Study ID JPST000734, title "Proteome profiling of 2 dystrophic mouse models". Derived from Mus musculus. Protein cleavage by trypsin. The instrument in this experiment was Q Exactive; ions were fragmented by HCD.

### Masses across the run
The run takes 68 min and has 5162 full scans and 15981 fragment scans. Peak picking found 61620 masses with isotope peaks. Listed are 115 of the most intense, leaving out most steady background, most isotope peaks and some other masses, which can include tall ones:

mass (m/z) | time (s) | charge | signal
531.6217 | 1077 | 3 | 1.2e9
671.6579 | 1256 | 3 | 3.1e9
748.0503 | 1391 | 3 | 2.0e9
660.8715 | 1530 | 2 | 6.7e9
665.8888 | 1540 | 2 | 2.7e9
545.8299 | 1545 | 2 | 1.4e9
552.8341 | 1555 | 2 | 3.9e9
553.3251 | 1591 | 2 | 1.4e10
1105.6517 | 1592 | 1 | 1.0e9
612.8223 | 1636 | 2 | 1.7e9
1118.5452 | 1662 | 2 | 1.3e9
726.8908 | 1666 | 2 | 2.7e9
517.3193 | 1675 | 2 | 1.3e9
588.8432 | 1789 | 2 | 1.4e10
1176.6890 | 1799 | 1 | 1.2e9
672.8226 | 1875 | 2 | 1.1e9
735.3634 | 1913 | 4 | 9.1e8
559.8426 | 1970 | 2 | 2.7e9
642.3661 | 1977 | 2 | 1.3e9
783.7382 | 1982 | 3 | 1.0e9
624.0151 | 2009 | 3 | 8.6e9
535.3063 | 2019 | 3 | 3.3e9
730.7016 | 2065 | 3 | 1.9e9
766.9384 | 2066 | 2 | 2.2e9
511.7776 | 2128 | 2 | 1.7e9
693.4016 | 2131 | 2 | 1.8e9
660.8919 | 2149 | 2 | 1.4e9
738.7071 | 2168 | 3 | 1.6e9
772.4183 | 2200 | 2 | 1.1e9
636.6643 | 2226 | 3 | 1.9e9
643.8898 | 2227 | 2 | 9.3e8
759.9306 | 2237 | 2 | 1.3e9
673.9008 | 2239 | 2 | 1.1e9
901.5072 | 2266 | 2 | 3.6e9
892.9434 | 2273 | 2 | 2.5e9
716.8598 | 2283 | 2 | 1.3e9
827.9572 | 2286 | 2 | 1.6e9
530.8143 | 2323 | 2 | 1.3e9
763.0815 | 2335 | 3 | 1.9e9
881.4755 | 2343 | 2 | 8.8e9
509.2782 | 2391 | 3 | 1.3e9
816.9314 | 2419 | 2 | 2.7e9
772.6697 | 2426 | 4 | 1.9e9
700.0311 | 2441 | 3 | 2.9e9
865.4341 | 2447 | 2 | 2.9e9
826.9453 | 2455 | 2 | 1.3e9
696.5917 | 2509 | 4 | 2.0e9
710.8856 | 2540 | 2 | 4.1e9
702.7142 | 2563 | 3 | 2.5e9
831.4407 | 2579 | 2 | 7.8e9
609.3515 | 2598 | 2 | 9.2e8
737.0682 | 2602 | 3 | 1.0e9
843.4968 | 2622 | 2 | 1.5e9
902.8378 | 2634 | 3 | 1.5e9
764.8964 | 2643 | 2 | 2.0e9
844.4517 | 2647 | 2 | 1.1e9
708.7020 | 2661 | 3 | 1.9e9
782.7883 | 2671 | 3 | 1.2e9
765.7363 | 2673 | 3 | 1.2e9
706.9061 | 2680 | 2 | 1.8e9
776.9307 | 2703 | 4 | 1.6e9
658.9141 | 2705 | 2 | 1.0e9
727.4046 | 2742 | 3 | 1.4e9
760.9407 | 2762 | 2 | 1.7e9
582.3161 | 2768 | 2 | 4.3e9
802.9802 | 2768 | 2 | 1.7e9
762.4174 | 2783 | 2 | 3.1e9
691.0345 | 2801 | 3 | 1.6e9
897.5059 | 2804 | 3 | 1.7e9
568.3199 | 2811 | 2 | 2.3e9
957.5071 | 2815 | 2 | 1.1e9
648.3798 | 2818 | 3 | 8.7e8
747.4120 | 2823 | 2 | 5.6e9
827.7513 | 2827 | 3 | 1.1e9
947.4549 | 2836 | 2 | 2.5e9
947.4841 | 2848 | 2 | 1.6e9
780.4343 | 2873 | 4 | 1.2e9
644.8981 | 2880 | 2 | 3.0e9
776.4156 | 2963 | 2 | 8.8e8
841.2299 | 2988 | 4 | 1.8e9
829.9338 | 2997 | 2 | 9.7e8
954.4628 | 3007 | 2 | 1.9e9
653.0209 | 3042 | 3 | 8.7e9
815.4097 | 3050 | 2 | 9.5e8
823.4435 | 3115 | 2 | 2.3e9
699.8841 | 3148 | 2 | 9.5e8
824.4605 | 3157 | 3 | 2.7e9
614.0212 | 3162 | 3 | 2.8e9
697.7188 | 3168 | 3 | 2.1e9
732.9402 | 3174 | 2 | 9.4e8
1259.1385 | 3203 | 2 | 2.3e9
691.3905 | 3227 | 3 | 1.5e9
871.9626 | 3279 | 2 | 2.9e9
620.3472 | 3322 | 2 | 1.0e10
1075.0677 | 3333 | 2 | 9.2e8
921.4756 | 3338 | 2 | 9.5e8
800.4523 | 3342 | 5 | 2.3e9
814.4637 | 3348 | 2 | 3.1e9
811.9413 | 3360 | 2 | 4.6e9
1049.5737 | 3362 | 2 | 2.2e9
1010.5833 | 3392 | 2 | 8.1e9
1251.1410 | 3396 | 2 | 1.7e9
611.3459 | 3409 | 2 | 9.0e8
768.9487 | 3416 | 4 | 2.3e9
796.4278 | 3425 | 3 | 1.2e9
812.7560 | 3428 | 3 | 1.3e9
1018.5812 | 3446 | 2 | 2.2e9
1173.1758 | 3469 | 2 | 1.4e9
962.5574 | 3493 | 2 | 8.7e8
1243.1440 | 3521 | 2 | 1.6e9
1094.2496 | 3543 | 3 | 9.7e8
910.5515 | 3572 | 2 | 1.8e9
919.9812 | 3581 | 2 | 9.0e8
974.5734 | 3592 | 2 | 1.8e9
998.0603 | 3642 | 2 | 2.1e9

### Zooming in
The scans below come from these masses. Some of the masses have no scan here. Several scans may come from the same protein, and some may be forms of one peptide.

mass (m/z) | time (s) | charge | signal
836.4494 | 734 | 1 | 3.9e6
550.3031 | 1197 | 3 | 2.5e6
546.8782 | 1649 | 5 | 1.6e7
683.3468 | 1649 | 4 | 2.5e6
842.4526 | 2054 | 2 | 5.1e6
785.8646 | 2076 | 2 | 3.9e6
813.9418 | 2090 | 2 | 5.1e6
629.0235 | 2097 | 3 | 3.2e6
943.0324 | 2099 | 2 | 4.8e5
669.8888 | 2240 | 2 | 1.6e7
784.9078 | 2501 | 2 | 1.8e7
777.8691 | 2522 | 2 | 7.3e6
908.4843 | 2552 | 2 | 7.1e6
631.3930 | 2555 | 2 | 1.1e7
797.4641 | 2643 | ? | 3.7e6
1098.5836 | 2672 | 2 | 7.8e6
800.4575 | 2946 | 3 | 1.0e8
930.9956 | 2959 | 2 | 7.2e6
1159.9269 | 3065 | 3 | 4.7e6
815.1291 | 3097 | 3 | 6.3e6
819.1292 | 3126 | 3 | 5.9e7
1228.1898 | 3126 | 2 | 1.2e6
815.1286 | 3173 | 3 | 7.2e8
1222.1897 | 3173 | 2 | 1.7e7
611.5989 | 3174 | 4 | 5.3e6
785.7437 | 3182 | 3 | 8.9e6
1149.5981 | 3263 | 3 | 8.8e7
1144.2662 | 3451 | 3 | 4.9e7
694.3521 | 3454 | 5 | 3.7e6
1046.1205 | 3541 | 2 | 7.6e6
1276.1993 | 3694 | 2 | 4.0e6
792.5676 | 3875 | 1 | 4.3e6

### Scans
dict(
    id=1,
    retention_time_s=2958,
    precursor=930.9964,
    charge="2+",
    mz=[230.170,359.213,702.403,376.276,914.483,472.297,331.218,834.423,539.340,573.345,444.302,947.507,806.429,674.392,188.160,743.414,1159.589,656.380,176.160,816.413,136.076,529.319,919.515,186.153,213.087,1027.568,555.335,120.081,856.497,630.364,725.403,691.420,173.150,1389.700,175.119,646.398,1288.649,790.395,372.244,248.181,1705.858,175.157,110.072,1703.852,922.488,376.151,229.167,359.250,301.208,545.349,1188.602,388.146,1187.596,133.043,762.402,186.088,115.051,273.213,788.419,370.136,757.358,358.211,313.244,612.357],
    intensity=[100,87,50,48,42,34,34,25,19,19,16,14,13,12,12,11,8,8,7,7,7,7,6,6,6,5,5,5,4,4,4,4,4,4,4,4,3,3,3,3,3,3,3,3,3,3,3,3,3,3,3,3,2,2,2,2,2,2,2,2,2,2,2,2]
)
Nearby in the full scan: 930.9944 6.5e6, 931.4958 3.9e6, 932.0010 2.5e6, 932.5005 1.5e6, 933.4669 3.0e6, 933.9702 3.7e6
Matched peaks:
ion	m/z
y1 +K[TMT6plex]	376.276
y2 +Y	539.340
y3 +Y	702.403
y5 +PD	914.483
y6 +L	1027.568
y7 +C[Carbamidomethyl]	1187.596
y8 +T	1288.649
y9 +T	1389.700
b1 +[TMT6plex]-E	359.213
b2 +I	472.297
b3 +T	573.345
b4 +T	674.392
b5 +C[Carbamidomethyl]	834.423
b6 +L	947.507
b8 +PD	1159.589
y1-NH3	359.250
b3-H2O	555.335
b4-H2O	656.380
b5-H2O	816.413
a1	331.218
a2	444.302
a3	545.349
a4	646.398
a5	806.429
a6	919.515
prec-NH3++	922.488
int(PD)	213.087
int(PDY)	376.151
imm. C(cam)	133.043
imm. Y	136.076
intact tag	230.170
y7 M+1	1188.602
Putative peptide: [TMT6plex]-EITTC[Carbamidomethyl]LPDYYK[TMT6plex] (99%)

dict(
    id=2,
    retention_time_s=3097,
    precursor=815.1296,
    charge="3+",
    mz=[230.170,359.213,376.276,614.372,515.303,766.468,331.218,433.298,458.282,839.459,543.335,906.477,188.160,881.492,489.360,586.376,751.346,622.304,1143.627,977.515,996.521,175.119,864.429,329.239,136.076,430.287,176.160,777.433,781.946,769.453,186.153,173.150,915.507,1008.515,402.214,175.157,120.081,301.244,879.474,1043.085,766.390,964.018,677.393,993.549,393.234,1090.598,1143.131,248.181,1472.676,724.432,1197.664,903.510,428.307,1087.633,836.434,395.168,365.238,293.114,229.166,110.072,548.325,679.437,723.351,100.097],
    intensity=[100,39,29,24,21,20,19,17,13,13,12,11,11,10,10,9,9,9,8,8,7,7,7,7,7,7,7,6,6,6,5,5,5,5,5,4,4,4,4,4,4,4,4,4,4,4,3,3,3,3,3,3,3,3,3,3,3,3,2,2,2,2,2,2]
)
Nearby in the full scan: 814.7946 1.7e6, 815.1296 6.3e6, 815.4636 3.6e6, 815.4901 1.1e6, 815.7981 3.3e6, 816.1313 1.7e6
Matched peaks:
ion	m/z
y1 +K[TMT6plex]	376.276
y2 +L	489.360
y3 +W[Trp->Kynurenin]	679.437
y4 +S	766.468
y5 +D	881.492
y6 +D	996.521
y7++ +K[TMT6plex]	677.393
y9++ +AL	769.453
y11++ +YE	915.507
y13++ +GV	993.549
y14++ +V	1043.085
b1 +[TMT6plex]-E	359.213
b2 +V	458.282
b3 +G	515.303
b4 +V	614.372
b5 +Y	777.433
b6 +E	906.477
b7 +A	977.515
b8 +L	1090.598
b9++ +K[TMT6plex]	724.432
b10++ +D	781.946
b11++ +D	839.459
a1	331.218
a2	430.287
a4	586.376
int(YE)	293.114
imm. Y	136.076
intact tag	230.170
Putative peptide: [TMT6plex]-EVGVYEALK[TMT6plex]DDSW[Trp->Kynurenin]LK[TMT6plex] (90%)

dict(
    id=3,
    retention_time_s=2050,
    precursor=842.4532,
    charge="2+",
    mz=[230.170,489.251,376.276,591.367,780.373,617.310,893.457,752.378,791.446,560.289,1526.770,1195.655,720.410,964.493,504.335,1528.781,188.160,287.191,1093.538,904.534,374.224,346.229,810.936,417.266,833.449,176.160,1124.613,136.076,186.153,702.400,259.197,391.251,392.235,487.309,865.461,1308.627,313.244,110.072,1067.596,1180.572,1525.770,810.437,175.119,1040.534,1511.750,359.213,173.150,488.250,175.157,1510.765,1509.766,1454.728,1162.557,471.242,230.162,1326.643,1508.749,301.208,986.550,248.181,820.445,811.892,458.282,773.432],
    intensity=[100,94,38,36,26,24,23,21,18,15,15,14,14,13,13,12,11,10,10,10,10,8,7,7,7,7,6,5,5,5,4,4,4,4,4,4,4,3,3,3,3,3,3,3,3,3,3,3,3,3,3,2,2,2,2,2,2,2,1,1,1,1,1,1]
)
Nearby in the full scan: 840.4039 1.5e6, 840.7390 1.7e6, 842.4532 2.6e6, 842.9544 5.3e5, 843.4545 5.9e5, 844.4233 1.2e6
Matched peaks:
ion	m/z
y1 +K[TMT6plex]	376.276
y2 +Q	504.335
y3 +S	591.367
y4 +E	720.410
y5 +A	791.446
y6 +L	904.534
y7 +Y	1067.596
y8 +G	1124.613
y9 +A	1195.655
b1 +[TMT6plex]-G	287.191
b2 +S	374.224
b3 +D	489.251
b4 +A	560.289
b5 +G	617.310
b6 +Y	780.373
b7 +L	893.457
b8 +A	964.493
b9 +E	1093.538
b10 +S	1180.572
b11 +Q	1308.627
y2-NH3	487.309
y4-H2O	702.400
y5-H2O	773.432
b3-H2O	471.242
b10-H2O	1162.557
a1	259.197
a2	346.229
a6	752.378
a7	865.461
prec-H2O++	833.449
imm. Y	136.076
intact tag	230.170
Putative peptide: [TMT6plex]-GSDAGYLAESQK[TMT6plex] (99%)

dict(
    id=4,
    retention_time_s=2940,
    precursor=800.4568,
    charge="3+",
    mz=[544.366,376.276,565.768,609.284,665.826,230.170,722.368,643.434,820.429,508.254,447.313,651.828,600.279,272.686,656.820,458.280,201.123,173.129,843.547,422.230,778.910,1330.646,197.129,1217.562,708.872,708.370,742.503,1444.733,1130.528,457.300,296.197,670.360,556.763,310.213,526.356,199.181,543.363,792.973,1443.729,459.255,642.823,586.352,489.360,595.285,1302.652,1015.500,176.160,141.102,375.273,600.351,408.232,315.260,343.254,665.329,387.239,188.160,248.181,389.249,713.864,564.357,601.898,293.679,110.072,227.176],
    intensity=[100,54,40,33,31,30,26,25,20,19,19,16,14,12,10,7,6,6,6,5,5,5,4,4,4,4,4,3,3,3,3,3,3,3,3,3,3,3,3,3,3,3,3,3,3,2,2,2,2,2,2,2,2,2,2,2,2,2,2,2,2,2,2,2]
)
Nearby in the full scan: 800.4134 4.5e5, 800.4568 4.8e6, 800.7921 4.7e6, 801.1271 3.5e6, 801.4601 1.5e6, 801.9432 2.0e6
Matched peaks:
ion	m/z
y1 +K[TMT6plex]	376.276
y2 +A	447.313
y3 +P	544.366
y3++	272.686
y4 +V	643.434
y5 +V	742.503
y6 +T	843.547
b3 +[TMT6plex]-RAE	586.352
b3++	293.679
b5++ +QE	422.230
b7 +GD	1015.500
b7++	508.254
b8 +D	1130.528
b8++	565.768
b9 +S	1217.562
b9++	609.284
b10 +L	1330.646
b10++	665.826
b11 +L	1443.729
b11++	722.368
b12++ +I	778.910
y8-H2O++	526.356
b8-H2O++	556.763
b9-H2O++	600.279
b10-H2O++	656.820
b13-H2O++	820.429
a10	1302.652
int(SL-CO)	173.129
int(VP)	197.129
int(LL-CO)	199.181
int(SL)	201.123
int(LL)	227.176
int(VVP)	296.197
intact tag	230.170
b11 M+1	1444.733
Putative peptide: [TMT6plex]-RAEQEGDDSLLITVVPAK[TMT6plex] (99%)

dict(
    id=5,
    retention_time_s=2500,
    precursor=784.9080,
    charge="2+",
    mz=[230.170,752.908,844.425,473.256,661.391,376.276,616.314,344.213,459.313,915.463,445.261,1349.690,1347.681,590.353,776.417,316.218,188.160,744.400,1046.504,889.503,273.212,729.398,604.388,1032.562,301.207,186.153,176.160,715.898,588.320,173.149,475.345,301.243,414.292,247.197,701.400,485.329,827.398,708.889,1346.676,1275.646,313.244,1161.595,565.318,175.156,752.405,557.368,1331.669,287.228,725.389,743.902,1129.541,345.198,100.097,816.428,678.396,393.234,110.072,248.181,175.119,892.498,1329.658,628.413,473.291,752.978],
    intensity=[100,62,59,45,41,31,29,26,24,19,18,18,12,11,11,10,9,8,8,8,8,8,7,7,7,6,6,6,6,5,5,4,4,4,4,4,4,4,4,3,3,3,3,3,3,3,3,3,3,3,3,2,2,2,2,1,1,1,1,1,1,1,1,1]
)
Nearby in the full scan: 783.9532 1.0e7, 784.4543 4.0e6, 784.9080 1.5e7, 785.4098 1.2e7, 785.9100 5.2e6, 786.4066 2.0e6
Matched peaks:
ion	m/z
y1 +K[TMT6plex]	376.276
y4 +AMM[Oxidation]	725.389
b1 +[TMT6plex]-N	344.213
b2 +E	473.256
b3 +E[Methyl]	616.314
b4 +L	729.398
b5 +D	844.425
b6 +A	915.463
b7 +M	1046.504
y2-CH4SO	459.313
y3-CH4SO	590.353
y4-CH4SO	661.391
y5-CH4SO	776.417
y6-CH4SO	889.503
y7-CH4SO	1032.562
b5-NH3	827.398
b8-CH4SO	1129.541
a1	316.218
a2	445.261
a3	588.320
a4	701.400
a5	816.428
prec-CH4SO++	752.908
intact tag	230.170
Putative peptide: [TMT6plex]-NEE[Methyl]LDAMM[Oxidation]K[TMT6plex] (85%) or anything else (15%)

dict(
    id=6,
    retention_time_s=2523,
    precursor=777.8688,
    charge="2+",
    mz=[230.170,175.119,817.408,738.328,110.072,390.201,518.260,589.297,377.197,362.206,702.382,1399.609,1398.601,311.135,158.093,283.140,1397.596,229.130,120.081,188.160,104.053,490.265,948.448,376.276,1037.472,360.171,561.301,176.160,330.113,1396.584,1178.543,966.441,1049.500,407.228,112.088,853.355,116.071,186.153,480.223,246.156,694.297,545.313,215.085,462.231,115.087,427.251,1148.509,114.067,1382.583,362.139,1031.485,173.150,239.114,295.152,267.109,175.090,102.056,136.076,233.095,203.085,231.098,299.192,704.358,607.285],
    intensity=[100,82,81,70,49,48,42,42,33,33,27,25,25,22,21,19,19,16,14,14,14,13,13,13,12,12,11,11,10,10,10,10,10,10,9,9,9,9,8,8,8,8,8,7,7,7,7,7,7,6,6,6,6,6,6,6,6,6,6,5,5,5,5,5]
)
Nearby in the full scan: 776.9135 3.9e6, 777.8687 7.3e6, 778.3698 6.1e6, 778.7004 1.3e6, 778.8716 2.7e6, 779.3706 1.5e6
Matched peaks:
ion	m/z
y1 +R	175.119
y2 +A	246.156
y3 +M	377.197
y5 +TE	607.285
y6 +M	738.328
y7 +D	853.355
y8 +L	966.441
y9 +A	1037.472
b1 +[TMT6plex]-C[Carbamidomethyl]	390.201
b2 +Q	518.260
b3 +A	589.297
b4 +L	702.382
b5 +D	817.408
b6 +M	948.448
b7 +T	1049.500
b8 +E	1178.543
y1-NH3	158.093
y2-NH3	229.130
y3-NH3	360.171
y10-NH3	1148.509
b7-H2O	1031.485
a1	362.206
a2	490.265
a3	561.301
int(MA-CO)	175.090
int(MA)	203.085
int(MT-H2O)	215.085
int(TE)	231.098
int(MT)	233.095
int(MTE)	362.139
imm. E	102.056
imm. M	104.053
imm. R-NH3	112.088
intact tag	230.170
Putative peptide: [TMT6plex]-C[Carbamidomethyl]QALDMTEMAR (99%)

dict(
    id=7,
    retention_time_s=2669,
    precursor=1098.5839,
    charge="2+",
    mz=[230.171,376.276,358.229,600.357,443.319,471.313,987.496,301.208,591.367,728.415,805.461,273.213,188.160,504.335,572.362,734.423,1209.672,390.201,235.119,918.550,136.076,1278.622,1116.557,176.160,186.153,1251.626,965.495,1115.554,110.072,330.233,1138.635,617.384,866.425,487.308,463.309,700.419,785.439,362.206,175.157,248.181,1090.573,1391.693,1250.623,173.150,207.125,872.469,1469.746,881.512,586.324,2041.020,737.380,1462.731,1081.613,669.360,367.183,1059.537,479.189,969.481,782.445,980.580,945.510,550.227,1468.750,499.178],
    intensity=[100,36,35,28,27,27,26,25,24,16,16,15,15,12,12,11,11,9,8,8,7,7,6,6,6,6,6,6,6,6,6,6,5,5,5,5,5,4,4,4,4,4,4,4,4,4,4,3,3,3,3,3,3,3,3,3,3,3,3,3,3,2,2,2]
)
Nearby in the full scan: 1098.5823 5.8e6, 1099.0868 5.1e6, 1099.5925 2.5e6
Relative to scan 3, this peptide measures about 512.26 Da heavier. The peaks in common include scan 3's y1, y2 and y3.
Matched peaks:
ion	m/z
y1 +K[TMT6plex]	376.276
y2 +Q	504.335
y3 +S	591.367
y4 +E[Methyl]	734.423
y5 +A	805.461
y6 +L	918.550
y7 +Y	1081.613
y8 +G	1138.635
y9 +A	1209.672
y12 +GSD	1468.750
b1 +[TMT6plex]-A	301.208
b2 +G	358.229
b3 +L	471.313
b4 +E	600.357
b5 +Q	728.415
b6 +G	785.439
b7 +S	872.469
b8 +D	987.496
b10 +AG	1115.554
b11 +Y	1278.622
b12 +L	1391.693
b13 +A	1462.731
y2-NH3	487.308
b8-H2O	969.481
a1	273.213
a2	330.233
a3	443.319
a4	572.362
a5	700.419
a11	1250.623
imm. Y	136.076
intact tag	230.171
b10 M+1	1116.557
Putative peptide: [TMT6plex]-AGLEQGSDAGYLAE[Methyl]SQK[TMT6plex] (90%)

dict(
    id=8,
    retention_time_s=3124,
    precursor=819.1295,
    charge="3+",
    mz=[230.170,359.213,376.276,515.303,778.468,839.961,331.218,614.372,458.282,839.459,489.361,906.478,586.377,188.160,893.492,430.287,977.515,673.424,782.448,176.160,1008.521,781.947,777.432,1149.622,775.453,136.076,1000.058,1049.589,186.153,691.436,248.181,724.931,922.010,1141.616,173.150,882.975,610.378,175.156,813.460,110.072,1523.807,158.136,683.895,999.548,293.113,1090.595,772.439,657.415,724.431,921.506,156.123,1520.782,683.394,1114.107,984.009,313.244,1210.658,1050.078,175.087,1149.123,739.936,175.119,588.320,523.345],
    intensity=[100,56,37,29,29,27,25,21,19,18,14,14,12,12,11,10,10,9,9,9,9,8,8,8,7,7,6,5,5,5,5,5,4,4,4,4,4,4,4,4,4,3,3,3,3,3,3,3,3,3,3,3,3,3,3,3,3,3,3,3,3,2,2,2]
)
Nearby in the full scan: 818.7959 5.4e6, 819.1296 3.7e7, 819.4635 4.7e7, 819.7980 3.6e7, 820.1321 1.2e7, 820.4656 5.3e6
Against scan 2, this peptide measures about 12.00 Da heavier. Shared peaks include that scan's b6, b7, b8, b9++, b10++, b11++, y1 and y2. Moved by the same mass, divided by the ion's charge: scan 2's y3 to 691.436, y4 to 778.468, y5 to 893.492, y6 to 1008.521, y7++ to 683.394.
Matched peaks:
ion	m/z
y1 +K[TMT6plex]	376.276
y2 +L	489.361
y3 +W[Oxidation]	691.436
y4 +S	778.468
y5 +D	893.492
y6 +D	1008.521
y7++ +K[TMT6plex]	683.394
y8++ +L	739.936
y9++ +A	775.453
y11++ +YE	921.506
y13++ +GV	999.548
b1 +[TMT6plex]-E	359.213
b2 +V	458.282
b3 +G	515.303
b4 +V	614.372
b5 +Y	777.432
b6 +E	906.478
b7 +A	977.515
b8 +L	1090.595
b9++ +K[TMT6plex]	724.431
b10++ +D	781.947
b11++ +D	839.459
b12++ +S	882.975
b13++ +W[Oxidation]	984.009
y3-H2O	673.424
a1	331.218
a2	430.287
a4	586.377
prec-NH3+++	813.460
int(YE)	293.113
int(K[TMT6plex]DD)	588.320
int(ALK[TMT6plex]D)	657.415
imm. Y	136.076
intact tag	230.170
y7++ M+1	683.895
b9++ M+1	724.931
b10++ M+1	782.448
b11++ M+1	839.961
y11++ M+1	922.010
y13++ M+1	1000.058
Putative peptide: [TMT6plex]-EVGVYEALK[TMT6plex]DDSW[Oxidation]LK[TMT6plex] (90%)

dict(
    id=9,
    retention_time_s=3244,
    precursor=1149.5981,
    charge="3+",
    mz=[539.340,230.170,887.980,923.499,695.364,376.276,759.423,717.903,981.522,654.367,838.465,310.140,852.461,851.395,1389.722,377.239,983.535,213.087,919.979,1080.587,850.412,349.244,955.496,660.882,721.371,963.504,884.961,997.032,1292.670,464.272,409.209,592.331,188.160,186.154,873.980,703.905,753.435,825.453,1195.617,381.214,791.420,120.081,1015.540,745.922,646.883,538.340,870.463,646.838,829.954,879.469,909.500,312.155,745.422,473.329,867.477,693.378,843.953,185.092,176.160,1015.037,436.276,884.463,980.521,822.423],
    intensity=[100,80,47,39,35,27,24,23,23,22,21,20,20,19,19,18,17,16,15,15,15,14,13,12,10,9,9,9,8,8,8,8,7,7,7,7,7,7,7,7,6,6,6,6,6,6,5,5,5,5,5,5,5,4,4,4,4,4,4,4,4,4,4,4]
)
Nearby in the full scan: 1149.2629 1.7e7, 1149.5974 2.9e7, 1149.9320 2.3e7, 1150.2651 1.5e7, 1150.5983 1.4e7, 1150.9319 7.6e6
Matched peaks:
ion	m/z
y1 +K[TMT6plex]	376.276
y2 +Y	539.340
y3 +D	654.367
y4 +V	753.435
y5 +N	867.477
y7 +GG	981.522
y8 +V	1080.587
y9 +D	1195.617
y10 +P	1292.670
y10++	646.838
y11 +P	1389.722
y11++	695.364
b1 +[TMT6plex]-F	377.239
b2 +S	464.272
b3 +Q	592.331
b4 +E	721.371
b5 +E	850.412
b6 +I	963.504
b7++ +K[TMT6plex]	660.882
b8++ +N	717.903
b9++ +M[Oxidation]	791.420
b10++ +W	884.463
b11++ +A	919.979
b12++ +A	955.496
a1	349.244
a2	436.276
a4	693.378
a5	822.423
int(PD-CO)	185.092
int(PD)	213.087
int(PPD)	310.140
int(PDV)	312.155
int(PPDV)	409.209
imm. F	120.081
intact tag	230.170
b10++ M+1	884.961
Putative peptide: [TMT6plex]-FSQEEIK[TMT6plex]NM[Oxidation]WAAFPPDVGGNVDYK[TMT6plex] selected as M+1 (98%)

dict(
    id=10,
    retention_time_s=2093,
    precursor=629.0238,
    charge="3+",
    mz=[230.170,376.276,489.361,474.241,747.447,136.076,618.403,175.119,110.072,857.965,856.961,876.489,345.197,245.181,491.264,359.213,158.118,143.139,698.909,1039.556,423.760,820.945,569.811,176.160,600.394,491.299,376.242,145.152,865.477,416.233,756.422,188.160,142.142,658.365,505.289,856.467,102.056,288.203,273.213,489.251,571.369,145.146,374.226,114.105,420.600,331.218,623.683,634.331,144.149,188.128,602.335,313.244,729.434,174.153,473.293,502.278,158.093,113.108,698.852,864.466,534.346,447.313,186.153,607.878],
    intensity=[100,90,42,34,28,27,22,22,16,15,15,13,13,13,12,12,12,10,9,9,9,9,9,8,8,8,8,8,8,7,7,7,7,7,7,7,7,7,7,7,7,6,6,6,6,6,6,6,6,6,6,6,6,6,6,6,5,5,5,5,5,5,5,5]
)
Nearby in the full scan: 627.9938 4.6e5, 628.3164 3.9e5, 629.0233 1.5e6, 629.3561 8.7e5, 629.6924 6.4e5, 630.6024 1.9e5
Matched peaks:
ion	m/z
y1 +K[TMT6plex]	376.276
y2 +L	489.361
y2++	245.181
y3 +E	618.403
y4 +E	747.447
y4++	374.226
y5 +E	876.489
b5++	505.289
b6++ +E	569.811
b7++ +E	634.331
b8++ +E	698.852
y3-H2O	600.394
y4-H2O	729.434
imm. E	102.056
intact tag	230.170
Putative peptide: [TMT6plex]-K[TMT6plex]AAELEEELK[TMT6plex] plus a calcium ion in place of two protons (+37.947 Da), site not determined (90%)

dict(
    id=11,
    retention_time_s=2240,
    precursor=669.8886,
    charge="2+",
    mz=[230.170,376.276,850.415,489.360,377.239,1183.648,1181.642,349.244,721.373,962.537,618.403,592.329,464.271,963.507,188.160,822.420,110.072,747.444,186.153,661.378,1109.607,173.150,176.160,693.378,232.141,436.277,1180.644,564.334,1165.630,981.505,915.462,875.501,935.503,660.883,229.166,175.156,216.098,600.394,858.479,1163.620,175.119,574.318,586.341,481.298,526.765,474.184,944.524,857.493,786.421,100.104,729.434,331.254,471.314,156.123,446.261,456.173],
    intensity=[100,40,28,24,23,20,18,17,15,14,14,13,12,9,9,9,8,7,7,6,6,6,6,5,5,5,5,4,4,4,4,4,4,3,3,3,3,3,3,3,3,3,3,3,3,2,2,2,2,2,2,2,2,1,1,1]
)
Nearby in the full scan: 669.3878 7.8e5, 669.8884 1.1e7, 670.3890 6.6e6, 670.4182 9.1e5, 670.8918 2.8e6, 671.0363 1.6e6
Matched peaks:
ion	m/z
y1 +K[TMT6plex]	376.276
y2 +I	489.360
y3 +E	618.403
y4 +E	747.444
y5 +Q	875.501
y6 +S	962.537
b1 +[TMT6plex]-F	377.239
b2 +S	464.271
b3 +Q	592.329
b4 +E	721.373
b5 +E	850.415
b6 +I	963.507
y3-H2O	600.394
y4-H2O	729.434
y5-H2O	857.493
y5-NH3	858.479
y6-H2O	944.524
b2-H2O	446.261
b3-H2O	574.318
a1	349.244
a2	436.277
a3	564.334
a4	693.378
a5	822.420
a6	935.503
prec-H2O++	660.883
prec-NH3++	661.378
int(SQ)	216.098
int(SQEE)	474.184
intact tag	230.170
Putative peptide: [TMT6plex]-FSQEEIK[TMT6plex] (98%)

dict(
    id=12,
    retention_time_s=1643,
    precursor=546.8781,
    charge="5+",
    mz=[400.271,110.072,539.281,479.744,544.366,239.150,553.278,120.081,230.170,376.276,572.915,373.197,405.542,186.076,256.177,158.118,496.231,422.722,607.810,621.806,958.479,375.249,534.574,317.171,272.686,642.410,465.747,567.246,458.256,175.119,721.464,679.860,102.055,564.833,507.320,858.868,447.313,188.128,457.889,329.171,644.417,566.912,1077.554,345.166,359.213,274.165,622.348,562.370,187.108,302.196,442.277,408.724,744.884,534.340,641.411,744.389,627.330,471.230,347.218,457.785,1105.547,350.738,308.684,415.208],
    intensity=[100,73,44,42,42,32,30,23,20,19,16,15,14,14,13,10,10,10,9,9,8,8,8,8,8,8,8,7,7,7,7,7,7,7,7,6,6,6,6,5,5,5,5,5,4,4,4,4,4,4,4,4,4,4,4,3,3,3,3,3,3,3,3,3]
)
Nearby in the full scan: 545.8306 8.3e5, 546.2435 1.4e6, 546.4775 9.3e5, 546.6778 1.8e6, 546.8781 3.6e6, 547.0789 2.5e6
Matched peaks:
ion	m/z
y1 +K[TMT6plex]	376.276
y2 +A	447.313
y3 +P	544.366
y3++	272.686
y4++ +R	350.738
y5++ +V	400.271
y6++ +D	457.785
y7++ +V	507.320
y8++ +D	564.833
y9++ +D	622.348
y10++ +D	679.860
b1 +[TMT6plex]-E	359.213
b5++	422.722
b6 +N	958.479
b6++	479.744
b7 +F	1105.547
b7++	553.278
b8++ +H	621.806
b9+++ +E	457.889
b10+++ +D	496.231
b11+++ +D	534.574
b12++ +D	858.868
b12+++	572.915
b3-NH3	627.330
b6-NH3++	471.230
a7	1077.554
int(VR)	256.177
imm. E	102.055
imm. H	110.072
imm. F	120.081
intact tag	230.170
Putative peptide: [TMT6plex]-EREAENFHEDDDVDVRPAK[TMT6plex] selected as M+1 (99%)

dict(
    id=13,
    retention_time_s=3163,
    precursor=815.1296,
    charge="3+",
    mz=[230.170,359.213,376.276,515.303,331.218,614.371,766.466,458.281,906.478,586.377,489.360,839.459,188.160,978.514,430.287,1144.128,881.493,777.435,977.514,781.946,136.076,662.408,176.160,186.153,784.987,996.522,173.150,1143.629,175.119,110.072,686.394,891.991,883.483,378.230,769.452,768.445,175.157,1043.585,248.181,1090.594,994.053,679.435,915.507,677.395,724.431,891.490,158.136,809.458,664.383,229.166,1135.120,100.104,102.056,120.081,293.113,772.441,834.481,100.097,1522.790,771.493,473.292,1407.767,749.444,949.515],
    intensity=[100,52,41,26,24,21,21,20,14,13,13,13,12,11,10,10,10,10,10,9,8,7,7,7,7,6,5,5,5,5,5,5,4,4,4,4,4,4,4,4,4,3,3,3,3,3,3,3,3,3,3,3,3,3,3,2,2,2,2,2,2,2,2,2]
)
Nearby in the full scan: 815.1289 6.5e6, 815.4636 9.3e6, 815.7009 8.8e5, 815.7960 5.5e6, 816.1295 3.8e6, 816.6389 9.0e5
The same precursor as scan 2. The peaks in common include that scan's y2, y3, y4, y5, y6, y7++, y9++ and y11++.
Matched peaks:
ion	m/z
y1 +K[TMT6plex]	376.276
y2 +L	489.360
y3 +W[Trp->Kynurenin]	679.435
y4 +S	766.466
y5 +D	881.493
y6 +D	996.522
y7++ +K[TMT6plex]	677.395
y9++ +AL	769.452
y11++ +YE	915.507
b1 +[TMT6plex]-E	359.213
b2 +V	458.281
b3 +G	515.303
b4 +V	614.371
b5 +Y	777.435
b6 +E	906.478
b7 +A	977.514
b8 +L	1090.594
b9++ +K[TMT6plex]	724.431
b10++ +D	781.946
b11++ +D	839.459
y3-NH3	662.408
y4-NH3	749.444
y6-H2O	978.514
a1	331.218
a2	430.287
a4	586.377
a7	949.515
prec-NH3+++	809.458
int(YE)	293.113
int(K[TMT6plex]D)	473.292
imm. E	102.056
imm. Y	136.076
intact tag	230.170
Putative peptide: [TMT6plex]-EVGVYEALK[TMT6plex]DDSW[Trp->Kynurenin]LK[TMT6plex] (90%)

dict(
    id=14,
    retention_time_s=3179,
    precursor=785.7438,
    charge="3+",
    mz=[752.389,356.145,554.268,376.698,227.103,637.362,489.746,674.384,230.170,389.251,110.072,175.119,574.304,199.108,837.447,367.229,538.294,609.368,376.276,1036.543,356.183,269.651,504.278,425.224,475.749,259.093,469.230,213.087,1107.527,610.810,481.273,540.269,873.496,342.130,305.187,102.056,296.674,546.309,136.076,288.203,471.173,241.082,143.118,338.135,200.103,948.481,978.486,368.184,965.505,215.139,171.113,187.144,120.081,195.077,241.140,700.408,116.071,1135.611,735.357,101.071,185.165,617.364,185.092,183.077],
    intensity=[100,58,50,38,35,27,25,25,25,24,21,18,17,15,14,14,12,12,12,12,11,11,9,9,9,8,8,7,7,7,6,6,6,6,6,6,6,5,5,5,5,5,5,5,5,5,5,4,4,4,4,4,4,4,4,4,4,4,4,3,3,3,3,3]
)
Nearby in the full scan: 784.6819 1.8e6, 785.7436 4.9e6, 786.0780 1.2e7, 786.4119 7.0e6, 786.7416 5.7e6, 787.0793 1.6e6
Matched peaks:
ion	m/z
y1 +R	175.119
y2 +I	288.203
y3 +T	389.251
y4 +D	504.278
y5 +I	617.364
y6 +G	674.384
y7 +Y	837.447
y8 +Q	965.505
y9 +A	1036.543
y10 +V	1135.611
b1 +[TMT6plex]-H	367.229
b2 +N	481.273
b2++	241.140
b3 +G	538.294
b3++	269.651
b4 +V	637.362
b5 +D	752.389
b5++	376.698
b6++ +P	425.224
b7 +E	978.486
b7++	489.746
b8 +E	1107.527
b8++	554.268
b9++ +I	610.810
y8-NH3	948.481
b5-NH3	735.357
b5-NH3++	368.184
a4	609.368
int(VA-CO)	143.118
int(VA)	171.113
int(DP-CO)	185.092
int(TI-CO)	187.144
int(PE-CO)	199.108
int(AQ)	200.103
int(DP)	213.087
int(TI)	215.139
int(PE)	227.103
int(EE-H2O)	241.082
int(EE)	259.093
int(PEE-H2O)	338.135
int(DPE)	342.130
int(PEE)	356.145
int(PEEI)	469.230
int(DPEE)	471.173
imm. Q	101.071
imm. E	102.056
imm. H	110.072
imm. Y	136.076
intact tag	230.170
Putative peptide: [TMT6plex]-HNGVDPEEIVAQYGIDTIR (99%)

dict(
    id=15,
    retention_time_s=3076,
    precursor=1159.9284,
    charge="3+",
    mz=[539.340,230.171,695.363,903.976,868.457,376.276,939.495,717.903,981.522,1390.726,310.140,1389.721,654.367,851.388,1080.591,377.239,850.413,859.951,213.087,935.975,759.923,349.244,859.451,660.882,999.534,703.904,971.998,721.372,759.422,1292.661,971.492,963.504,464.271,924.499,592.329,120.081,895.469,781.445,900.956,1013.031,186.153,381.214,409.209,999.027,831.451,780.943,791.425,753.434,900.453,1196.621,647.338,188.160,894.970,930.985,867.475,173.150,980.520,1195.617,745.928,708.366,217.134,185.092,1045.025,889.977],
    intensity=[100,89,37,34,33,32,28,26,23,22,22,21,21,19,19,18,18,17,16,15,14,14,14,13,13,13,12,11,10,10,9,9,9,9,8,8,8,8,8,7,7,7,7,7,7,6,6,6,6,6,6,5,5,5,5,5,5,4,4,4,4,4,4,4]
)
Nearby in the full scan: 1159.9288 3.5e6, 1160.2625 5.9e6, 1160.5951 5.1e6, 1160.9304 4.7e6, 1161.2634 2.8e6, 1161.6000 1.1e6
Compared with scan 11, this peptide measures about 2139.00 Da heavier. Recurring here: scan 11's b1, b2, b3, b4, b5, b6 and y1.
Matched peaks:
ion	m/z
y1 +K[TMT6plex]	376.276
y2 +Y	539.340
y3 +D	654.367
y4 +V	753.434
y5 +N	867.475
y6 +G	924.499
y7 +G	981.522
y8 +V	1080.591
y9 +D	1195.617
y10 +P	1292.661
y11 +P	1389.721
y11++	695.363
b1 +[TMT6plex]-F	377.239
b2 +S	464.271
b3 +Q	592.329
b4 +E	721.372
b5 +E	850.413
b6 +I	963.504
b7++ +K[TMT6plex]	660.882
b8++ +N	717.903
b9++ +M[Oxidation]	791.425
b10++ +W[Dioxidation]	900.453
b11++ +A	935.975
b12++ +A	971.492
b13++ +F	1045.025
a1	349.244
int(PD-CO)	185.092
int(PD)	213.087
int(PPD)	310.140
int(PPDV)	409.209
imm. F	120.081
intact tag	230.171
b10++ M+1	900.956
b12++ M+1	971.998
y9 M+1	1196.621
y11 M+1	1390.726
Putative peptide: [TMT6plex]-FSQEEIK[TMT6plex]NM[Oxidation]W[Dioxidation]AAFPPDVGGNVDYK[TMT6plex] (90%)

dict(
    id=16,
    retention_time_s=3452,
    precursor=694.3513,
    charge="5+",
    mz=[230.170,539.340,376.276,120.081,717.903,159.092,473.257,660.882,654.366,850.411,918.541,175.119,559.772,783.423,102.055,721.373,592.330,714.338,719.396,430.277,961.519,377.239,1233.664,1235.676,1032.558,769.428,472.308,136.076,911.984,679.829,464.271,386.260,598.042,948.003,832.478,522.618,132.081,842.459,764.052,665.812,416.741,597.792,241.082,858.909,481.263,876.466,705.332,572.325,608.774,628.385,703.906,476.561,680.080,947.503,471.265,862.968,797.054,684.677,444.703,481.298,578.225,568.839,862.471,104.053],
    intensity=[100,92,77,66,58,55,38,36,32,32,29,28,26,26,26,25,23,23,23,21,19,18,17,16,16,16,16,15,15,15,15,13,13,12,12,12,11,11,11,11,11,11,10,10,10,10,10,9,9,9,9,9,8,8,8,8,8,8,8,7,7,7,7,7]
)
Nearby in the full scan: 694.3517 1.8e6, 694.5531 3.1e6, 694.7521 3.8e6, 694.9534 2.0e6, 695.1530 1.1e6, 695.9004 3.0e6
Relative to scan 11, the neutral mass is about 2128.96 Da heavier. Shared peaks include scan 11's b1, b2, b3, b4, b5 and y1.
Matched peaks:
ion	m/z
y1 +K[TMT6plex]	376.276
y2 +Y	539.340
y3 +D	654.366
y10++	665.812
y11++ +P	714.338
y14++ +AAF	858.909
b1 +[TMT6plex]-F	377.239
b2 +S	464.271
b3 +Q	592.330
b4 +E	721.373
b5 +E	850.411
b7++ +IK[TMT6plex]	660.882
b8++ +N	717.903
b9++ +M	783.423
b10++ +W	876.466
b11++ +A	911.984
b12++ +A	947.503
y9-NH3++	608.774
y11-H2O++	705.332
int(K[TMT6plex]N)	472.308
imm. E	102.055
imm. M	104.053
imm. F	120.081
imm. Y	136.076
imm. W	159.092
intact tag	230.170
b12++ M+1	948.003
Putative peptide: [TMT6plex]-FSQEEIK[TMT6plex]NMWAAFPPDVGGNVDYK[TMT6plex] plus a calcium ion in place of two protons (+37.947 Da), site not determined (90%)

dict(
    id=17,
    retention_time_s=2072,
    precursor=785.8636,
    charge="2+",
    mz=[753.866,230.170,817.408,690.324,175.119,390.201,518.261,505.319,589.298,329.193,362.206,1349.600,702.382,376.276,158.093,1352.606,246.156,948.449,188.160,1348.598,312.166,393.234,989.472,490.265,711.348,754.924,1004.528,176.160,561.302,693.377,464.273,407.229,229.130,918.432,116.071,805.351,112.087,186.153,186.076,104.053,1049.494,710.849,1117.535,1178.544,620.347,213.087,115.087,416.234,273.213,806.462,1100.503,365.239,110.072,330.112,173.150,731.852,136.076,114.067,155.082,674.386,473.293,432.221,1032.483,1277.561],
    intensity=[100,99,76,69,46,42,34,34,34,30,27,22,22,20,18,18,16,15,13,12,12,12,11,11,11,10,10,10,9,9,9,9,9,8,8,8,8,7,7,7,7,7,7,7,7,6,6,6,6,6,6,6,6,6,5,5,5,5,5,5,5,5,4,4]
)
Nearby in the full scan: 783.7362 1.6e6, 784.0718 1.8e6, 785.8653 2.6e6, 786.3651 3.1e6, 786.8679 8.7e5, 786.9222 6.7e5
Against scan 6, the neutral mass is about 15.99 Da heavier. Recurring here: scan 6's b3, b4, b5, b6, b7, b8, y1 and y2.
Matched peaks:
ion	m/z
y1 +R	175.119
y2 +A	246.156
b1 +[TMT6plex]-C[Carbamidomethyl]	390.201
b2 +Q	518.261
b3 +A	589.298
b4 +L	702.382
b5 +D	817.408
b6 +M	948.449
b7 +T	1049.494
b8 +E	1178.544
y1-NH3	158.093
y2-NH3	229.130
y3-CH4SO	329.193
y6-CH4SO	690.324
y7-CH4SO	805.351
y8-CH4SO	918.432
y9-CH4SO	989.472
y10-CH4SO	1117.535
a1	362.206
a2	490.265
a3	561.302
a4	674.386
prec-CH4SO++	753.866
imm. M	104.053
imm. R-NH3	112.087
intact tag	230.170
Putative peptide: [TMT6plex]-C[Carbamidomethyl]QALDMTEM[Oxidation]AR (99%)

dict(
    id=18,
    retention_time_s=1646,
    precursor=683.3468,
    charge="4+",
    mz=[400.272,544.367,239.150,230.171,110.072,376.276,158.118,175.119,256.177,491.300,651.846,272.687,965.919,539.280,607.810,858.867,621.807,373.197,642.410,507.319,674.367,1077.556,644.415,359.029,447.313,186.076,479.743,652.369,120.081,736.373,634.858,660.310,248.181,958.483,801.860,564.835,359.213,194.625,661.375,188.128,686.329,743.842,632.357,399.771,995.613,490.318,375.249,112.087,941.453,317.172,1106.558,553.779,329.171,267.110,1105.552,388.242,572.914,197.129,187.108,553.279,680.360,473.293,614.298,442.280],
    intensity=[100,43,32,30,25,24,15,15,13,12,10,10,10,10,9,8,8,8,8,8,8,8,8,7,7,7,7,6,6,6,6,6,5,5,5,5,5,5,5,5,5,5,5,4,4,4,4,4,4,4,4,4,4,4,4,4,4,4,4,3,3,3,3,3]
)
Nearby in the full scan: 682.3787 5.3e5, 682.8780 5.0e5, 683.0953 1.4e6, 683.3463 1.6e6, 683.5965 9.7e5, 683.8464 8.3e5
Matched peaks:
ion	m/z
y1 +K[TMT6plex]	376.276
y2 +A	447.313
y3 +P	544.367
y3++	272.687
y5++ +VR	400.272
y7++ +VD	507.319
y8++ +D	564.835
b1 +[TMT6plex]-E	359.213
b6	958.483
b6++	479.743
b7 +F	1105.552
b7++	553.279
b8++ +H	621.807
b9++ +E	686.329
b10++ +D	743.842
b12++ +DD	858.867
b12+++	572.914
b14++ +VD	965.919
y7-H2O	995.613
b6-NH3	941.453
a7	1077.556
int(VR)	256.177
int(HE)	267.110
imm. H	110.072
imm. R-NH3	112.087
imm. F	120.081
intact tag	230.171
b7++ M+1	553.779
b7 M+1	1106.558
Putative peptide: [TMT6plex]-EREAENFHEDDDVDVRPAK[TMT6plex] selected as M+1 (99%)

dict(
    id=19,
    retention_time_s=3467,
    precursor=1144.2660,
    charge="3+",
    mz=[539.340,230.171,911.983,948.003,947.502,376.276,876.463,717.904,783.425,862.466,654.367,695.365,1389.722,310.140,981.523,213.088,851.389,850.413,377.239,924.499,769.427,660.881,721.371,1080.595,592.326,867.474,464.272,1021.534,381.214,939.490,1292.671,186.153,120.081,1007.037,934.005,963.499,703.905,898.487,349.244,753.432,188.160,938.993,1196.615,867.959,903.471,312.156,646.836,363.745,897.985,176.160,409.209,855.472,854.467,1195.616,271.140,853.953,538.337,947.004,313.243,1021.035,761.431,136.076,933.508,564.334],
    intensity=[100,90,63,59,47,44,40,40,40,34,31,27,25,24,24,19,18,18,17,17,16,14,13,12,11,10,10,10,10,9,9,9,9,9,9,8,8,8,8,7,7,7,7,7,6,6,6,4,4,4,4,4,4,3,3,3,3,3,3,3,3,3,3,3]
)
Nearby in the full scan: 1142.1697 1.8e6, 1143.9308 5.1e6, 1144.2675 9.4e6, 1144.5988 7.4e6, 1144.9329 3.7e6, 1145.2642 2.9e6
Matched peaks:
ion	m/z
y1 +K[TMT6plex]	376.276
y2 +Y	539.340
y3 +D	654.367
y4 +V	753.432
y5 +N	867.474
y6 +G	924.499
y7 +G	981.523
y8 +V	1080.595
y9 +D	1195.616
y10 +P	1292.671
y10++	646.836
y11 +P	1389.722
y11++	695.365
b1 +[TMT6plex]-F	377.239
b2 +S	464.272
b3 +Q	592.326
b4 +E	721.371
b5 +E	850.413
b6 +I	963.499
b7++ +K[TMT6plex]	660.881
b8++ +N	717.904
b9++ +M	783.425
b10++ +W	876.463
b11++ +A	911.983
b12++ +A	947.502
b13++ +F	1021.035
b11-NH3++	903.471
b12-NH3++	938.993
a1	349.244
a3	564.334
int(PD)	213.088
int(GNV)	271.140
int(PPD)	310.140
int(PDV)	312.156
int(PPDV)	409.209
imm. F	120.081
imm. Y	136.076
intact tag	230.171
b12-NH3++ M+1	939.490
b12++ M+1	948.003
b13++ M+1	1021.534
y9 M+1	1196.615
Putative peptide: [TMT6plex]-FSQEEIK[TMT6plex]NMWAAFPPDVGGNVDYK[TMT6plex] selected as M+1 (99%)

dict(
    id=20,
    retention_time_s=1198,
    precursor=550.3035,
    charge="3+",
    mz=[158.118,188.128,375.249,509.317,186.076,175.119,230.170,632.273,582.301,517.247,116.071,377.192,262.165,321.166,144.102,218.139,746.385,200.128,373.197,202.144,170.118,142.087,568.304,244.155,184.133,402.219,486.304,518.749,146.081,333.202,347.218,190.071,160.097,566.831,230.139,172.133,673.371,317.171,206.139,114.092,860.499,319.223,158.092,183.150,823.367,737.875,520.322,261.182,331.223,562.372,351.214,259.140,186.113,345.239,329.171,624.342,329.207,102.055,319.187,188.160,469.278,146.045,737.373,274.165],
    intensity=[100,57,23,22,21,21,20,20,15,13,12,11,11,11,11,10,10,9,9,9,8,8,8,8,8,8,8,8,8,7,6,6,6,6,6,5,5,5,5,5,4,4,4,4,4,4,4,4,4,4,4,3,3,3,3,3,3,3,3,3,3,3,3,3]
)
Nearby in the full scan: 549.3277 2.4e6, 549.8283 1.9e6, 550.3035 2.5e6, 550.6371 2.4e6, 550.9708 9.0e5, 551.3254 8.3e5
Matched peaks:
ion	m/z
y1 +R	175.119
y4 +PIT	486.304
y7++ +SSK[TMT6plex]	509.317
y8++ +D	566.831
y9++ +D	624.342
b2 +[TMT6plex]-GD	402.219
b3 +D	517.247
b4 +D	632.273
b7++ +SSK[TMT6plex]	582.301
y1-NH3	158.092
y2-NH3	259.140
y4-NH3	469.278
intact tag	230.170
Putative peptide: [TMT6plex]-GDDDSSK[TMT6plex]PITR (98%)

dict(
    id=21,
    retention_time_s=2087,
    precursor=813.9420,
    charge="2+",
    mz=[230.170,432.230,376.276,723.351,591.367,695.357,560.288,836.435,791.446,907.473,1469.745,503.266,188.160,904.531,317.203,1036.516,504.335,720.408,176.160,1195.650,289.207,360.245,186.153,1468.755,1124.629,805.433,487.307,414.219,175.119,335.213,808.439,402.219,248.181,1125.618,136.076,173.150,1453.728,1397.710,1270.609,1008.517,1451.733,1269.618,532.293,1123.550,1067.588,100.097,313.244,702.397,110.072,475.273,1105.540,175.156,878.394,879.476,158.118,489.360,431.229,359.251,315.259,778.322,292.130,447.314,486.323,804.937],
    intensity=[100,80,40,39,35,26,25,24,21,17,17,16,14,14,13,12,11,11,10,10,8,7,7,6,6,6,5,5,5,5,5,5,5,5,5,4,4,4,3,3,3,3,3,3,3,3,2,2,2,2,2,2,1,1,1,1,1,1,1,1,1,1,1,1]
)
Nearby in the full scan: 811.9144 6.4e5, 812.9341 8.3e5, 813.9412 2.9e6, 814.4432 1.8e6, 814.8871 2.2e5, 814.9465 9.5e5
Against scan 3, this peptide measures about 57.02 Da lighter. Recurring here: scan 3's y1, y2, y3, y4, y5, y6, y7 and y9. Moved by the same mass: scan 3's b2 to 317.203 (b1 here), b3 to 432.230 (b2 here), b4 to 503.266 (b3 here), b5 to 560.288 (b4 here), b6 to 723.351 (b5 here).
Matched peaks:
ion	m/z
y1 +K[TMT6plex]	376.276
y2 +Q	504.335
y3 +S	591.367
y4 +E	720.408
y5 +A	791.446
y6 +L	904.531
y7 +Y	1067.588
y9 +AG	1195.650
b1 +[TMT6plex]-S	317.203
b2 +D	432.230
b3 +A	503.266
b4 +G	560.288
b5 +Y	723.351
b6 +L	836.435
b7 +A	907.473
b8 +E	1036.516
b9 +S	1123.550
y1-NH3	359.251
y2-H2O	486.323
y2-NH3	487.307
y4-H2O	702.397
b2-H2O	414.219
b9-H2O	1105.540
a1	289.207
a3	475.273
a4	532.293
a5	695.357
a6	808.439
a7	879.476
a8	1008.517
prec-H2O++	804.937
prec-NH3++	805.433
int(AGY)	292.130
imm. Y	136.076
intact tag	230.170
Putative peptide: [TMT6plex]-SDAGYLAESQK[TMT6plex] (99%)

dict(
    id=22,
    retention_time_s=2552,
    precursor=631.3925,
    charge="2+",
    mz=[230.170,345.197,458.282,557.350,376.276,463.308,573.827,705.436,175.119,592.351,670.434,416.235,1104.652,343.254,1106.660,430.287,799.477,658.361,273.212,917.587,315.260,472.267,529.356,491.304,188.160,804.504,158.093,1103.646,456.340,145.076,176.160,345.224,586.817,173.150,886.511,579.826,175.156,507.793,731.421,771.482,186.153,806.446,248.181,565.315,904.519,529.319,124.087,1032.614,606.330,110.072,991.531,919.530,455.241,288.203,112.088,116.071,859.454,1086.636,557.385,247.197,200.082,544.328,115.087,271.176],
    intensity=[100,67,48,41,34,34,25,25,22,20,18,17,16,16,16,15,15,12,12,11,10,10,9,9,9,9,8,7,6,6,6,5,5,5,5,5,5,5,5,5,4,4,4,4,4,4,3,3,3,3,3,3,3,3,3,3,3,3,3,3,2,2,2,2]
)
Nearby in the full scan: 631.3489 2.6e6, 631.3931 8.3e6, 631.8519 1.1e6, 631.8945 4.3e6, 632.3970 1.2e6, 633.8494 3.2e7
Matched peaks:
ion	m/z
y1 +K[TMT6plex]	376.276
y2 +S	463.308
y3 +E	592.351
y4 +L	705.436
y5 +V	804.504
y6 +L	917.587
b1 +[TMT6plex]-D	345.197
b2 +L	458.282
b3 +V	557.350
b4 +L	670.434
b5 +E	799.477
b6 +S	886.511
a2	430.287
a3	529.356
a5	771.482
intact tag	230.170
Putative peptide: [TMT6plex]-DLVLESK[TMT6plex] (99%)

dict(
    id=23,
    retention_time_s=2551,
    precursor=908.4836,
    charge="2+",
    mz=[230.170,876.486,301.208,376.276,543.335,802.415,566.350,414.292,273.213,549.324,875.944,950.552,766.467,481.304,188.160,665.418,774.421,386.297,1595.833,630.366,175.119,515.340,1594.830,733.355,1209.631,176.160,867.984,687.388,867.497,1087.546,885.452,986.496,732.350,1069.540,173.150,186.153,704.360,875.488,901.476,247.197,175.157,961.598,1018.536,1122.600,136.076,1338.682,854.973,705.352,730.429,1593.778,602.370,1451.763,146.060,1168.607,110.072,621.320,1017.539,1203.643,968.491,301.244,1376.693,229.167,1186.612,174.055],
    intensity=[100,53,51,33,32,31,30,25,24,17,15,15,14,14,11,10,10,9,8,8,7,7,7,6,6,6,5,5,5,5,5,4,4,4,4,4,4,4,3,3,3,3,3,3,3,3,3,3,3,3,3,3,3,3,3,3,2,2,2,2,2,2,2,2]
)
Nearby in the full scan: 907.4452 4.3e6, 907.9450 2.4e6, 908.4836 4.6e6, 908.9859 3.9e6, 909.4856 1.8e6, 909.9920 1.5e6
Matched peaks:
ion	m/z
y1 +K[TMT6plex]	376.276
y2 +W[Trp->Kynurenin]	566.350
y3 +V	665.418
y4 +T	766.467
b1 +[TMT6plex]-A	301.208
b2 +L	414.292
b3 +E	543.335
b4 +S	630.366
b5 +G	687.388
b6 +D	802.415
y2-NH3	549.324
y6-CH4SO	950.552
y8-CH4SO	1122.600
y9-CH4SO	1209.631
y10-CH4SO	1338.682
y11-CH4SO	1451.763
b7-CH4SO	885.452
b8-CH4SO	986.496
b9-CH4SO	1087.546
b10-CH4SO	1186.612
b11-CH4SO	1376.693
a1	273.213
a2	386.297
a3	515.340
a4	602.370
a6	774.421
prec-CH4SO++	876.486
intact tag	230.170
Putative peptide: [TMT6plex]-ALESGDM[Oxidation]TTVW[Trp->Kynurenin]K[TMT6plex] (90%)

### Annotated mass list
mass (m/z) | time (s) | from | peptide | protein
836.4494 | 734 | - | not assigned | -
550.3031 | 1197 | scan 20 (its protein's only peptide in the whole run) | [TMT6plex]-GDDDSSK[TMT6plex]PITR | Gpalpp1 (rests on one peptide)
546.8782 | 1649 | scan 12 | [TMT6plex]-EREAENFHEDDDVDVRPAK[TMT6plex] selected as M+1 | Nexn
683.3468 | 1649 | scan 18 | [TMT6plex]-EREAENFHEDDDVDVRPAK[TMT6plex] selected as M+1 | Nexn
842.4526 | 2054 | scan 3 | [TMT6plex]-GSDAGYLAESQK[TMT6plex] | Hadha
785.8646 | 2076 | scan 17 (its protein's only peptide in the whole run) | [TMT6plex]-C[Carbamidomethyl]QALDMTEM[Oxidation]AR | Kng1 (rests on one peptide)
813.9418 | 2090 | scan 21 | [TMT6plex]-SDAGYLAESQK[TMT6plex] | Hadha
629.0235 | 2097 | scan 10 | [TMT6plex]-K[TMT6plex]AAELEEELK[TMT6plex] and a calcium ion in place of two protons (+37.947 Da), position not fixed by the fragments | Ppp1r12c
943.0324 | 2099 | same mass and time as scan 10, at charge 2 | [TMT6plex]-K[TMT6plex]AAELEEELK[TMT6plex], carrying a calcium ion in place of two protons (+37.947 Da) at an undetermined site | Ppp1r12c
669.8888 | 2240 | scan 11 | [TMT6plex]-FSQEEIK[TMT6plex] | Myl11 (or a close relative)
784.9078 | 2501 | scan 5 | [TMT6plex]-NEE[Methyl]LDAMM[Oxidation]K[TMT6plex] | Myl11
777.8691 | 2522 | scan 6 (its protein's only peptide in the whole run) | [TMT6plex]-C[Carbamidomethyl]QALDMTEMAR | Kng1 (rests on one peptide)
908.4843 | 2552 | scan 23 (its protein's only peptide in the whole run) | [TMT6plex]-ALESGDM[Oxidation]TTVW[Trp->Kynurenin]K[TMT6plex] | Iqgap1 (rests on one peptide)
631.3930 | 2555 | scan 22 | [TMT6plex]-DLVLESK[TMT6plex] | Ppp1r12c
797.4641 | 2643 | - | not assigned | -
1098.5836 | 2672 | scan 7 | [TMT6plex]-AGLEQGSDAGYLAE[Methyl]SQK[TMT6plex] | Hadha
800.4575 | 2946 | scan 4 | [TMT6plex]-RAEQEGDDSLLITVVPAK[TMT6plex] | a variant or close relative of Nexn
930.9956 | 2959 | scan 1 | [TMT6plex]-EITTC[Carbamidomethyl]LPDYYK[TMT6plex] | Lars2
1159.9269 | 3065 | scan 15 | [TMT6plex]-FSQEEIK[TMT6plex]NM[Oxidation]W[Dioxidation]AAFPPDVGGNVDYK[TMT6plex] | Myl11
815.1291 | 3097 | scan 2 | [TMT6plex]-EVGVYEALK[TMT6plex]DDSW[Trp->Kynurenin]LK[TMT6plex] | Mdh1
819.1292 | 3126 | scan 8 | [TMT6plex]-EVGVYEALK[TMT6plex]DDSW[Oxidation]LK[TMT6plex] | Mdh1
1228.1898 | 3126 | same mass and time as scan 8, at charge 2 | [TMT6plex]-EVGVYEALK[TMT6plex]DDSW[Oxidation]LK[TMT6plex] | Mdh1
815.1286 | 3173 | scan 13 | [TMT6plex]-EVGVYEALK[TMT6plex]DDSW[Trp->Kynurenin]LK[TMT6plex] | Mdh1
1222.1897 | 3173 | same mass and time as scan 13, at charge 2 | [TMT6plex]-EVGVYEALK[TMT6plex]DDSW[Trp->Kynurenin]LK[TMT6plex] | Mdh1
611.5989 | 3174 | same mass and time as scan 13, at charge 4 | [TMT6plex]-EVGVYEALK[TMT6plex]DDSW[Trp->Kynurenin]LK[TMT6plex] | Mdh1
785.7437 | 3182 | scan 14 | [TMT6plex]-HNGVDPEEIVAQYGIDTIR | Lars2
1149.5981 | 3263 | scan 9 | [TMT6plex]-FSQEEIK[TMT6plex]NM[Oxidation]WAAFPPDVGGNVDYK[TMT6plex] selected as M+1 | Myl11
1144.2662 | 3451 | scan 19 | [TMT6plex]-FSQEEIK[TMT6plex]NMWAAFPPDVGGNVDYK[TMT6plex] selected as M+1 | Myl11
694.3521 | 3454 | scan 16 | [TMT6plex]-FSQEEIK[TMT6plex]NMWAAFPPDVGGNVDYK[TMT6plex] + a calcium ion in place of two protons (+37.947 Da) (site open) | Myl11
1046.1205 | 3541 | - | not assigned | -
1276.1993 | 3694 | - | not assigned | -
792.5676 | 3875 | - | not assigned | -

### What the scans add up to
- Scans 1 and 14: 2 peptides of Probable leucine--tRNA ligase, mitochondrial (Lars2, Q8VDC0). These scans cover residues 172-182 and 644-662 of its 902 residues.
- Scans 3, 7 and 21: 3 peptides of Trifunctional enzyme subunit alpha, mitochondrial (Hadha, Q8BMS1). These scans cover residues 310-326 of its 763 residues.
- Scans 4, 12 and 18: 2 peptides of Nexilin (Nexn, Q7TPW1) or of its close relatives.
- Scans 5, 9, 11, 15, 16 and 19: 3 peptides of Myosin regulatory light chain 11 (Myl11, P97457). These scans cover residues 64-72 and 131-154 of its 169 residues. 1 of the peptides could also come from a close relative.
- Scans 10 and 22: 2 peptides of Protein phosphatase 1 regulatory subunit 12C (Ppp1r12c, Q3UMT1). These scans cover residues 667-673 and 745-754 of its 782 residues.